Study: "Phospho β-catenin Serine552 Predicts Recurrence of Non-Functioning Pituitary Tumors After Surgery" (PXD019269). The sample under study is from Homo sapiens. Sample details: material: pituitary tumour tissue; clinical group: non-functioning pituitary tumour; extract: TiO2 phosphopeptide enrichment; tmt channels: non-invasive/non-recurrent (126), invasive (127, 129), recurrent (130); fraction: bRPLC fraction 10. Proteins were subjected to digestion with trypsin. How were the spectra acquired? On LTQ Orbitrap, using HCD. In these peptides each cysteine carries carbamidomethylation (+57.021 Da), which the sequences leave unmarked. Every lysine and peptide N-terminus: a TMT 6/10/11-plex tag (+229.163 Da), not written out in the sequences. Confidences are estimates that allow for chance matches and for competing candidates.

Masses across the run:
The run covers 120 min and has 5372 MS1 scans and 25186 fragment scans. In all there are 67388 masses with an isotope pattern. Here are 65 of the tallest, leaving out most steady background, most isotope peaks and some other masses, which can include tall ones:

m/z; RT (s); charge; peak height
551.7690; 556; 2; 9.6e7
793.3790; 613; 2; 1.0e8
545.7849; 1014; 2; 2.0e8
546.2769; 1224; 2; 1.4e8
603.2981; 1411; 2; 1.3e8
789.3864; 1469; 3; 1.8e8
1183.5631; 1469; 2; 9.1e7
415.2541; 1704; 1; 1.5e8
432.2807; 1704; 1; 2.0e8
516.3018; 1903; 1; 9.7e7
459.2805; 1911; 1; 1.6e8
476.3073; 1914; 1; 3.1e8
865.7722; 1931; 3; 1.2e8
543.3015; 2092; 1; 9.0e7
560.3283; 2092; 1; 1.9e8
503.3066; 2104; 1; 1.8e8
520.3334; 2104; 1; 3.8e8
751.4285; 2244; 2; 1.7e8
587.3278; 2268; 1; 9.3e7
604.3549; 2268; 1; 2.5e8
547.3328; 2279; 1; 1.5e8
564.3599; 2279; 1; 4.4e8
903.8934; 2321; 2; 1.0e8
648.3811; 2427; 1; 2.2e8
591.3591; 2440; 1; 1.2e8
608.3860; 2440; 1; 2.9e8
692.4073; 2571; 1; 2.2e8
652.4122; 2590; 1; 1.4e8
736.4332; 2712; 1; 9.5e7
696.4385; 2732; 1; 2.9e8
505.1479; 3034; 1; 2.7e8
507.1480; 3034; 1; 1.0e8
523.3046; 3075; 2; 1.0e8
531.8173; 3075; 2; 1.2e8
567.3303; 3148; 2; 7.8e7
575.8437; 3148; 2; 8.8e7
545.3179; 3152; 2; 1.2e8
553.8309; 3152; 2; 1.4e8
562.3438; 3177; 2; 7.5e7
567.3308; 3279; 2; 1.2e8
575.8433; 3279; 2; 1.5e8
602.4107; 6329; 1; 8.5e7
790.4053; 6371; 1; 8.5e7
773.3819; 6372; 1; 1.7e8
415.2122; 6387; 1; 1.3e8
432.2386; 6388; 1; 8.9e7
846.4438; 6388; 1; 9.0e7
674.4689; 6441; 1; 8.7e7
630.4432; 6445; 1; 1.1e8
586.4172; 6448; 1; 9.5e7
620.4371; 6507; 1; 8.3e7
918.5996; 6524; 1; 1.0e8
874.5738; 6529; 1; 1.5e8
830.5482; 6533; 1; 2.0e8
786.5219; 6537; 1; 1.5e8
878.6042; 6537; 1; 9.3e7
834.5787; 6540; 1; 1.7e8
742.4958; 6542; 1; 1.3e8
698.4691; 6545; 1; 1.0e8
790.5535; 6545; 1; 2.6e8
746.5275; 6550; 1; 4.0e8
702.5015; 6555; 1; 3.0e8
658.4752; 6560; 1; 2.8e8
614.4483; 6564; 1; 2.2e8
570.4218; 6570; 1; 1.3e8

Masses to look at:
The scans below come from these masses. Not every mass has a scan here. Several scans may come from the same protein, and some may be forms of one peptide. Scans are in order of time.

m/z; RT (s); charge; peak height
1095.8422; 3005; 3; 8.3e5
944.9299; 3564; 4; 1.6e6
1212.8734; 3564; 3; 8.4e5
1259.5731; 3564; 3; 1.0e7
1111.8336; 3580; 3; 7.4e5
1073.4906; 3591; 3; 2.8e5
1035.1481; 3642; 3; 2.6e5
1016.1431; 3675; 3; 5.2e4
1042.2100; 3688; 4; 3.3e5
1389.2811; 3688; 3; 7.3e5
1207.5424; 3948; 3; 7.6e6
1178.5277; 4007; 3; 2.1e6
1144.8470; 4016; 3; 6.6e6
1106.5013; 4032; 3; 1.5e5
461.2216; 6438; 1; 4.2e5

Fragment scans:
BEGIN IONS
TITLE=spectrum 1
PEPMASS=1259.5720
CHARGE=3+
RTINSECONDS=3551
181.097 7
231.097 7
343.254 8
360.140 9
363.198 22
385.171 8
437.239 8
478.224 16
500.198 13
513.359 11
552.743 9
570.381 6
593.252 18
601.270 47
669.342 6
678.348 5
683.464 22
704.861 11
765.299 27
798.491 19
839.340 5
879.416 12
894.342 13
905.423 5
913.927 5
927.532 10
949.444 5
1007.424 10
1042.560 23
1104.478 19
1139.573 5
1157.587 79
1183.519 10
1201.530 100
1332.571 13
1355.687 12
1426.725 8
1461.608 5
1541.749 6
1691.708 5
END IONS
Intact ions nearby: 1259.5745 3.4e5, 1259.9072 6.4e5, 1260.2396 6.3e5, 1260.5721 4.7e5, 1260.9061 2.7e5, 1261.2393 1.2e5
Interpretation: LGLGIDEDDPTADDTSAAVTEEMPPLEGDDDTSR (high)
Protein: Heat shock protein HSP 90-alpha (HSP90AA1, P07900)
Fragment annotation: 363.198 is y3 | 478.224 is y4 | 593.252 is y5 | 765.299 is y7 | 894.342 is y8 | 1007.424 is y9 | 1104.478 is y10 | 552.743 is y10^2+ | 1201.530 is y11 | 601.270 is y11^2+ | 1332.571 is y12 | 1461.608 is y13 | 1691.708 is y15 | 343.254 is b1 | 513.359 is b3 | 570.381 is b4 | 683.464 is b5 | 798.491 is b6 | 927.532 is b7 | 1042.560 is b8 | 1157.587 is b9 | 1355.687 is b11 | 1426.725 is b12 | 1541.749 is b13 | 1183.519 is y11-18 | 1139.573 is b9-18 | 231.097 is internal TE | 360.140 is internal TEE | 385.171 is internal DPTA | 437.239 is internal PPLE | 500.198 is internal PTADD

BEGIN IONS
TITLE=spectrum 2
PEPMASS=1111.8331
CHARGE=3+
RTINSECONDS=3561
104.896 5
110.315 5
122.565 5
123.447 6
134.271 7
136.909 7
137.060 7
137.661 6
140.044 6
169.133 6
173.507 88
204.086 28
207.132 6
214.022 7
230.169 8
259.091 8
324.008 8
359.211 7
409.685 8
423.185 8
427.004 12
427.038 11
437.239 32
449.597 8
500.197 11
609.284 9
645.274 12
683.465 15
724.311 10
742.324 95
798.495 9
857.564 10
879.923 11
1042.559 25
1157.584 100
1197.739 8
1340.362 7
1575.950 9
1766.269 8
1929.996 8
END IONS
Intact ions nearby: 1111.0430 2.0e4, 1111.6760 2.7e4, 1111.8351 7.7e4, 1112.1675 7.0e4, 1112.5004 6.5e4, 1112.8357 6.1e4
Interpretation: LGLGIDEDDPTADDTSAAVTEEM[Oxidation]PPLEGDD (low); alternatively LGLGIDEDDP[Oxidation]TADDTSAAVTEEMPPLEGDD (very low)
The doubt is over which residue is modified.
Protein: Heat shock protein HSP 90-alpha (HSP90AA1, P07900), if the peptide is right
Fragment annotation, assuming the first: 645.274 is y6 | 742.324 is y7 | 683.465 is b5 | 798.495 is b6 | 1042.559 is b8 | 1157.584 is b9 | 724.311 is y7-18 | 259.091 is internal EE | 437.239 is internal PPLE | 500.197 is internal PTADD | 609.284 is internal PPLEGD | 230.169 is whole tag

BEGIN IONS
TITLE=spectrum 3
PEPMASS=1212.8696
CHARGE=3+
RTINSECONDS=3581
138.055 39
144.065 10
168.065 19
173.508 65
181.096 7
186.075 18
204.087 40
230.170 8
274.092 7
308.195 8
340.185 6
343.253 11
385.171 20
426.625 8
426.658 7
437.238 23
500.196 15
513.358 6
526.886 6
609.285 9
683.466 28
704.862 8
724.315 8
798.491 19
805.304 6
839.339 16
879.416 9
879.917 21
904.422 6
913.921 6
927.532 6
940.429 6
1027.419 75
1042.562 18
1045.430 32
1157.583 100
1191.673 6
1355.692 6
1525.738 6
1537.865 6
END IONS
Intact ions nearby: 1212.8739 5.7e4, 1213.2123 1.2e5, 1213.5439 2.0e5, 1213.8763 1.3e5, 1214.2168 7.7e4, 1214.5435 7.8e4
Against scan 1, the neutral mass is about 140.11 Da lighter. Recurring here: scan 1's b1, b3, b5, b6, b7, b8, b9 and b11.
Interpretation: LGLGIDEDDPTADDTSAAVTEEM[Oxidation]PPLEGDDDTS (fairly high)
Protein: Heat shock protein HSP 90-alpha (HSP90AA1, P07900)
Fragment annotation: 1045.430 is y10 | 343.253 is b1 | 513.358 is b3 | 683.466 is b5 | 798.491 is b6 | 927.532 is b7 | 1042.562 is b8 | 1157.583 is b9 | 1355.692 is b11 | 1027.419 is y10-18 | 308.195 is internal PPL | 340.185 is internal PLE | 385.171 is internal DPTA | 437.238 is internal PPLE | 500.196 is internal PTADD | 609.285 is internal PPLEGD | 230.170 is whole tag

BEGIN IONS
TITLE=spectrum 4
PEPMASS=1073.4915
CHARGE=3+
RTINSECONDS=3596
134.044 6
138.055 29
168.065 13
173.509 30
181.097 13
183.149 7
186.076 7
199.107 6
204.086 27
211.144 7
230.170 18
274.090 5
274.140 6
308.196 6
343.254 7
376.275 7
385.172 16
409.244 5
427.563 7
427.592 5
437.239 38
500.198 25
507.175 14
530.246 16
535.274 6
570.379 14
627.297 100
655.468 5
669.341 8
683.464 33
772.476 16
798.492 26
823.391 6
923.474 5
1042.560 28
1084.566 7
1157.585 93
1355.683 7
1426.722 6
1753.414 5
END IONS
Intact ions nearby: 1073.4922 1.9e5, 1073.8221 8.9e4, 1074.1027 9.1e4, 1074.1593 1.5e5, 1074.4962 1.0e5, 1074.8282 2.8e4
Compared with scan 3, the neutral mass is about 418.13 Da lighter. Shared peaks include that scan's b1, b5, b6, b8, b9 and b11. Moved by the same mass: scan 3's y10 to 627.297 (y6 here).
Interpretation: LGLGIDEDDPTADDTSAAVTEEM[Oxidation]PPLEGD (fairly high)
Protein: Heat shock protein HSP 90-alpha (HSP90AA1, P07900)
Fragment annotation: 134.044 is y1 | 530.246 is y5 | 627.297 is y6 | 343.254 is b1 | 570.379 is b4 | 683.464 is b5 | 798.492 is b6 | 1042.560 is b8 | 1157.585 is b9 | 1355.683 is b11 | 1426.722 is b12 | 655.468 is a5 | 181.097 is internal PT-18 | 183.149 is internal PL-28 | 199.107 is internal PT | 211.144 is internal PL | 308.196 is internal PPL | 385.172 is internal DPTA | 437.239 is internal PPLE | 500.198 is internal PTADD | 507.175 is internal TEEM[Oxidation] | 230.170 is whole tag

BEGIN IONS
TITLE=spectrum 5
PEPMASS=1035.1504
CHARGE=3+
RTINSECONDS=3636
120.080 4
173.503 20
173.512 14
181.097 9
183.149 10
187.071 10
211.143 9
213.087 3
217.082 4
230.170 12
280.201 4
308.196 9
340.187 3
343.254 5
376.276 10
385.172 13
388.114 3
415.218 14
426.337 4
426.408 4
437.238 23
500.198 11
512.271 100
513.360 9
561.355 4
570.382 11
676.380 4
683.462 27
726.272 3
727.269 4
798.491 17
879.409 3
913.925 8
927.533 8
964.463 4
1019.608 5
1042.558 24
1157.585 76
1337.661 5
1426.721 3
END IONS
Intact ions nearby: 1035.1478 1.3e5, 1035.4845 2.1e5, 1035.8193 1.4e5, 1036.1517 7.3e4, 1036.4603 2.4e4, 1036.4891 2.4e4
Relative to scan 4, this peptide measures about 115.02 Da lighter. Shared peaks include scan 4's b1, b4, b5, b6, b8, b9 and b12. Shifted by that mass: scan 4's y5 to 415.218 (y4 here), y6 to 512.271 (y5 here).
Interpretation: LGLGIDEDDPTADDTSAAVTEEM[Oxidation]PPLEG (fairly high)
Protein: Heat shock protein HSP 90-alpha (HSP90AA1, P07900)
Fragment annotation: 415.218 is y4 | 512.271 is y5 | 343.254 is b1 | 513.360 is b3 | 570.382 is b4 | 683.462 is b5 | 798.491 is b6 | 927.533 is b7 | 1042.558 is b8 | 1157.585 is b9 | 1426.721 is b12 | 187.071 is y2-18 | 183.149 is internal PL-28 | 211.143 is internal PL | 213.087 is internal DP | 217.082 is internal DT | 308.196 is internal PPL | 340.187 is internal PLE | 385.172 is internal DPTA | 437.238 is internal PPLE | 500.198 is internal PTADD | 230.170 is whole tag

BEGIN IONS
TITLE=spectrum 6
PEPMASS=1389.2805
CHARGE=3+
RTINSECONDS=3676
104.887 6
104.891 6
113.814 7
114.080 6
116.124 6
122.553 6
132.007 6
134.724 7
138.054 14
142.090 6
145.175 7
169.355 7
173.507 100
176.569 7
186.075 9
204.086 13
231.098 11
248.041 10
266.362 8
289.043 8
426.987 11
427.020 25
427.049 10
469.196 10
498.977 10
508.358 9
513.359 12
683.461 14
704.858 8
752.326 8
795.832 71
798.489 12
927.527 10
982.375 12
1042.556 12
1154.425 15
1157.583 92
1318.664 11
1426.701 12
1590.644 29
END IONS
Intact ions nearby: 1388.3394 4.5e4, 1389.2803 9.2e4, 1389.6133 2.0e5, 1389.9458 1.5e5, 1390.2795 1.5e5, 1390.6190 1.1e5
Compared with scan 1, the neutral mass is about 389.13 Da heavier. Shared peaks include that scan's b3, b5, b6, b7, b8, b9 and b12. Shifted by that mass, divided by the ion's charge: scan 1's y3 to 752.326 (y6 here), y5 to 982.375 (y8 here), y7 to 1154.425 (y10 here), y11 to 1590.644 (y14 here), y11^2+ to 795.832 (y14^2+ here).
Interpretation: LGLGIDEDDPTADDTSAAVTEEMPPLEGDDDTSRMEE (fairly high)
Protein: Heat shock protein HSP 90-alpha (HSP90AA1, P07900)
Fragment annotation: 752.326 is y6 | 982.375 is y8 | 1154.425 is y10 | 1590.644 is y14 | 795.832 is y14^2+ | 513.359 is b3 | 683.461 is b5 | 798.489 is b6 | 927.527 is b7 | 1042.556 is b8 | 1157.583 is b9 | 1426.701 is b12 | 231.098 is internal TE

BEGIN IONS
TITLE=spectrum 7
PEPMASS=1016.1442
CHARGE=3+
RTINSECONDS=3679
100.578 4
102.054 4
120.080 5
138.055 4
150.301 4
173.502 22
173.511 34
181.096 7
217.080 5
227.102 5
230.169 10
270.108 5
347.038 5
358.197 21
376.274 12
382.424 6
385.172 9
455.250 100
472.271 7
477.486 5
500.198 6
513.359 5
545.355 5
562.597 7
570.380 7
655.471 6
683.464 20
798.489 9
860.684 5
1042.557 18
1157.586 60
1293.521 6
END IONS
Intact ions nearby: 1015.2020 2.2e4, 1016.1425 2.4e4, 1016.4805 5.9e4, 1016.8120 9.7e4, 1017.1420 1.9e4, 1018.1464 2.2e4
Relative to scan 5, this peptide measures about 57.02 Da lighter. Shared peaks include scan 5's b3, b4, b5, b6, b8 and b9. Moved by the same mass: that scan's y4 to 358.197 (y3 here), y5 to 455.250 (y4 here).
Interpretation: LGLGIDEDDPTADDTSAAVTEEM[Oxidation]PPLE (medium); alternatively LGLGIDEDDP[Oxidation]TADDTSAAVTEEMPPLE (very low)
The doubt is over which residue is modified.
Protein: Heat shock protein HSP 90-alpha (HSP90AA1, P07900)
Fragment annotation, assuming the first: 358.197 is y3 | 455.250 is y4 | 513.359 is b3 | 570.380 is b4 | 683.464 is b5 | 798.489 is b6 | 1042.557 is b8 | 1157.586 is b9 | 655.471 is a5 | 217.080 is internal DT | 385.172 is internal DPTA | 500.198 is internal PTADD | 102.054 is E immonium | 230.169 is whole tag

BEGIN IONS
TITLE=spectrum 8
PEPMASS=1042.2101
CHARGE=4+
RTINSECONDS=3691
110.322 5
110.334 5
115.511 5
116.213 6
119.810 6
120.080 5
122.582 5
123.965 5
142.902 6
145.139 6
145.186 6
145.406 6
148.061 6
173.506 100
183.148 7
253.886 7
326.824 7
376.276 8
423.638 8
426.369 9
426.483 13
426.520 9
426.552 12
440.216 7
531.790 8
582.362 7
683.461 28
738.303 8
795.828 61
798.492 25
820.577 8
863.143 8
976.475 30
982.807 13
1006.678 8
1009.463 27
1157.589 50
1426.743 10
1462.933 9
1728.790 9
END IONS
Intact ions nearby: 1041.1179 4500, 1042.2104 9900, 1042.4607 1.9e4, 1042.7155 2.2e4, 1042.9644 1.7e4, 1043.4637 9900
Same neutral mass as scan 6, at another charge and at about the same time. Shared peaks include that scan's b5, b6, b9 and y14^2+.
Interpretation: LGLGIDEDDPTADDTSAAVTEEMPPLEGDDDTSRMEE (low)
Protein: Heat shock protein HSP 90-alpha (HSP90AA1, P07900), if the peptide is right
Fragment annotation: 148.061 is y1 | 795.828 is y14^2+ | 683.461 is b5 | 798.492 is b6 | 1157.589 is b9 | 1426.743 is b12 | 738.303 is y13-18^2+

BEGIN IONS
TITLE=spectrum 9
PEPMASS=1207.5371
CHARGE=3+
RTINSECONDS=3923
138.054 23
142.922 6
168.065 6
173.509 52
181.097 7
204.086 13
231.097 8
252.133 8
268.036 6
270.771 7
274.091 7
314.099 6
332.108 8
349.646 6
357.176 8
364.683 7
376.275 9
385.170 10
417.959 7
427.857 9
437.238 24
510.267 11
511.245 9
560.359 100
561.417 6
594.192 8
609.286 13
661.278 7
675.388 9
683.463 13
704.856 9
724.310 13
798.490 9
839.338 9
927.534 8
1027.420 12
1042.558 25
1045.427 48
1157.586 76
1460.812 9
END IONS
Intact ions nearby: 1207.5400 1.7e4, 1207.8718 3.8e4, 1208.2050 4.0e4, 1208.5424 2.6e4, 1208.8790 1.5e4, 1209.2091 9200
Against scan 3, this peptide measures about 16.00 Da lighter. Shared peaks include scan 3's b5, b6, b7, b8, b9 and y10.
Interpretation: LGLGIDEDDPTADDTSAAVTEEMPPLEGDDDTS (low)
Protein: Heat shock protein HSP 90-alpha (HSP90AA1, P07900), if the peptide is right
Fragment annotation: 1045.427 is y10 | 683.463 is b5 | 798.490 is b6 | 927.534 is b7 | 1042.558 is b8 | 1157.586 is b9 | 1027.420 is y10-18 | 314.099 is internal DDT-18 | 332.108 is internal DDT | 385.170 is internal DPTA | 437.238 is internal PPLE | 609.286 is internal PPLEGD

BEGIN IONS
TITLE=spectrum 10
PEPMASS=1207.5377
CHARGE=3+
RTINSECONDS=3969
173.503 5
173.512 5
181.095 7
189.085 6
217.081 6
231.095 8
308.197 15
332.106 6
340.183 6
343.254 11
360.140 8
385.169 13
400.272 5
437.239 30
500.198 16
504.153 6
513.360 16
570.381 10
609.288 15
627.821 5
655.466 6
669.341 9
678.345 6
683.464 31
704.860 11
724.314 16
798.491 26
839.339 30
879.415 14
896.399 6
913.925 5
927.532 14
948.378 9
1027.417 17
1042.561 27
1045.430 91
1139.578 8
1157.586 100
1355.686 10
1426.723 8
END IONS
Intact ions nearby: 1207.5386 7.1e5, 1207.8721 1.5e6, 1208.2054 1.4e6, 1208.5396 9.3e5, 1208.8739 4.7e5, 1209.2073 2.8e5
Against scan 3, this peptide measures about 16.00 Da lighter. Recurring here: that scan's b3, b5, b6, b7, b8, b9, b11 and y10.
Interpretation: LGLGIDEDDPTADDTSAAVTEEMPPLEGDDDTS (fairly high)
Protein: Heat shock protein HSP 90-alpha (HSP90AA1, P07900)
Fragment annotation: 948.378 is y9 | 1045.430 is y10 | 343.254 is b1 | 400.272 is b2 | 513.360 is b3 | 570.381 is b4 | 683.464 is b5 | 798.491 is b6 | 927.532 is b7 | 1042.561 is b8 | 1157.586 is b9 | 1355.686 is b11 | 1426.723 is b12 | 189.085 is y2-18 | 1027.417 is y10-18 | 1139.578 is b9-18 | 655.466 is a5 | 217.081 is internal DT | 231.095 is internal TE | 308.197 is internal PPL | 332.106 is internal DDT | 340.183 is internal PLE | 360.140 is internal TEE | 385.169 is internal DPTA | 437.239 is internal PPLE | 500.198 is internal PTADD | 609.288 is internal PPLEGD

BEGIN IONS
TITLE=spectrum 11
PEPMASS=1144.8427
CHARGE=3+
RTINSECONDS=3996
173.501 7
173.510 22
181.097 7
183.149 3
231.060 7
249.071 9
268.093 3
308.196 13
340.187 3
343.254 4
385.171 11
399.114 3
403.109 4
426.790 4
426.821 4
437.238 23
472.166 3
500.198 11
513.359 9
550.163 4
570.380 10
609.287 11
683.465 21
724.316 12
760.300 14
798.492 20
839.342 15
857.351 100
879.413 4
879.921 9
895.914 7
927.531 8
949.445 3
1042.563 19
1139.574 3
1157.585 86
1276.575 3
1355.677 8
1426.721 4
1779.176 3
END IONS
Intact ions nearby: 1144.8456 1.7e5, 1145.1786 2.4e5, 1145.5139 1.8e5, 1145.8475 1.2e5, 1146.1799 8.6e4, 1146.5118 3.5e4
Against scan 10, the neutral mass is about 188.09 Da lighter. Recurring here: scan 10's b4, b5, b6, b7, b8, b9, b11 and b12. Shifted by that mass: that scan's y9 to 760.300 (y7 here), y10 to 857.351 (y8 here).
Interpretation: LGLGIDEDDPTADDTSAAVTEEMPPLEGDDD (fairly high)
Protein: Heat shock protein HSP 90-alpha (HSP90AA1, P07900)
Fragment annotation: 249.071 is y2 | 550.163 is y5 | 760.300 is y7 | 857.351 is y8 | 343.254 is b1 | 513.359 is b3 | 570.380 is b4 | 683.465 is b5 | 798.492 is b6 | 927.531 is b7 | 1042.563 is b8 | 1157.585 is b9 | 1355.677 is b11 | 1426.721 is b12 | 231.060 is y2-18 | 403.109 is y4-18 | 839.342 is y8-18 | 1139.574 is b9-18 | 308.196 is internal PPL | 340.187 is internal PLE | 385.171 is internal DPTA | 437.238 is internal PPLE | 500.198 is internal PTADD | 609.287 is internal PPLEGD

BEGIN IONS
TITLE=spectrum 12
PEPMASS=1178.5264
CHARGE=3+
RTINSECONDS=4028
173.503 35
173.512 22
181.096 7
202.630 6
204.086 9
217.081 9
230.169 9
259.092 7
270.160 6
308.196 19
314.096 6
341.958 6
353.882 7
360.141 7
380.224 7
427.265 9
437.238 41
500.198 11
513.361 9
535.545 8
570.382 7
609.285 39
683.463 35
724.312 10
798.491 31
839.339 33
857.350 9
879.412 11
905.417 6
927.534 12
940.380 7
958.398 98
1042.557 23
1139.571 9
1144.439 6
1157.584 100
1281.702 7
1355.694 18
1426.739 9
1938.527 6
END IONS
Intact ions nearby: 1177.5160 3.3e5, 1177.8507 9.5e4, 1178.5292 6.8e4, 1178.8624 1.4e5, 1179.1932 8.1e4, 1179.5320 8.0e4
Against scan 10, this peptide measures about 87.03 Da lighter. Shared peaks include that scan's b4, b5, b6, b7, b8, b9, b11 and b12. Shifted by that mass: scan 10's y10 to 958.398 (y9 here).
Interpretation: LGLGIDEDDPTADDTSAAVTEEMPPLEGDDDT (fairly high)
Protein: Heat shock protein HSP 90-alpha (HSP90AA1, P07900)
Fragment annotation: 958.398 is y9 | 513.361 is b3 | 570.382 is b4 | 683.463 is b5 | 798.491 is b6 | 927.534 is b7 | 1042.557 is b8 | 1157.584 is b9 | 1355.694 is b11 | 1426.739 is b12 | 217.081 is y2-18 | 940.380 is y9-18 | 1139.571 is b9-18 | 259.092 is internal EE | 308.196 is internal PPL | 360.141 is internal TEE | 437.238 is internal PPLE | 500.198 is internal PTADD | 609.285 is internal PPLEGD | 230.169 is whole tag

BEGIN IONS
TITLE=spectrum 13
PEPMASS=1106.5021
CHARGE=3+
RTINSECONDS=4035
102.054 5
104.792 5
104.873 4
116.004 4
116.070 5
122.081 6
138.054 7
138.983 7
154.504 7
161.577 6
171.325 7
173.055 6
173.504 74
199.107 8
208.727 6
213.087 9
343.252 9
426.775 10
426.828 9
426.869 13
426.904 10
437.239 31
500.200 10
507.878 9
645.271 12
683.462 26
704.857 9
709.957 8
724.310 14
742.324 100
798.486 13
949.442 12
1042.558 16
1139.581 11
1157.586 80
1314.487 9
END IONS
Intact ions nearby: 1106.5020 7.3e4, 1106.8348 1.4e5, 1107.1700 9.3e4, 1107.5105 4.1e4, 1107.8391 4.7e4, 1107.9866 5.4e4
Against scan 11, the neutral mass is about 115.02 Da lighter. The peaks in common include that scan's b1, b5, b6, b8 and b9. Shifted by that mass: that scan's y7 to 645.271 (y6 here), y8 to 742.324 (y7 here).
Interpretation: LGLGIDEDDPTADDTSAAVTEEMPPLEGDD (low)
Protein: Heat shock protein HSP 90-alpha (HSP90AA1, P07900), if the peptide is right
Fragment annotation: 645.271 is y6 | 742.324 is y7 | 343.252 is b1 | 683.462 is b5 | 798.486 is b6 | 1042.558 is b8 | 1157.586 is b9 | 724.310 is y7-18 | 1139.581 is b9-18 | 173.055 is internal GD | 199.107 is internal PT | 213.087 is internal DP | 437.239 is internal PPLE | 500.200 is internal PTADD | 102.054 is E immonium

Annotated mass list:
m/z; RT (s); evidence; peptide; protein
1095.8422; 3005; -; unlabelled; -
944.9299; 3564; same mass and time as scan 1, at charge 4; LGLGIDEDDPTADDTSAAVTEEMPPLEGDDDTSR; HSP90AA1
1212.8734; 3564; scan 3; LGLGIDEDDPTADDTSAAVTEEM[Oxidation]PPLEGDDDTS; HSP90AA1
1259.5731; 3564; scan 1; LGLGIDEDDPTADDTSAAVTEEMPPLEGDDDTSR; HSP90AA1
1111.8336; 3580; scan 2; LGLGIDEDDPTADDTSAAVTEEM[Oxidation]PPLEGDD (only a guess); HSP90AA1, if the peptide is right
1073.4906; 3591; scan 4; LGLGIDEDDPTADDTSAAVTEEM[Oxidation]PPLEGD; HSP90AA1
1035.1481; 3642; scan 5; LGLGIDEDDPTADDTSAAVTEEM[Oxidation]PPLEG; HSP90AA1
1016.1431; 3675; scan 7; LGLGIDEDDPTADDTSAAVTEEM[Oxidation]PPLE (site uncertain); HSP90AA1
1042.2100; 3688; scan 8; LGLGIDEDDPTADDTSAAVTEEMPPLEGDDDTSRMEE (uncertain); HSP90AA1, if the peptide is right
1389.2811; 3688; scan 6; LGLGIDEDDPTADDTSAAVTEEMPPLEGDDDTSRMEE; HSP90AA1
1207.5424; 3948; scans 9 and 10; LGLGIDEDDPTADDTSAAVTEEMPPLEGDDDTS; HSP90AA1
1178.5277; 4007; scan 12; LGLGIDEDDPTADDTSAAVTEEMPPLEGDDDT; HSP90AA1
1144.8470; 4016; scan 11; LGLGIDEDDPTADDTSAAVTEEMPPLEGDDD; HSP90AA1
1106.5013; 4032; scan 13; LGLGIDEDDPTADDTSAAVTEEMPPLEGDD (uncertain); HSP90AA1, if the peptide is right
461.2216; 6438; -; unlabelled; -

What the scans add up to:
- Scans 1, 3, 4, 5, 6, 7, 10, 11 and 12: 8 peptides of Heat shock protein HSP 90-alpha (HSP90AA1, P07900). These scans cover residues 694-730 of its 732 residues. Scans 2, 8, 9 and 13 may belong here too.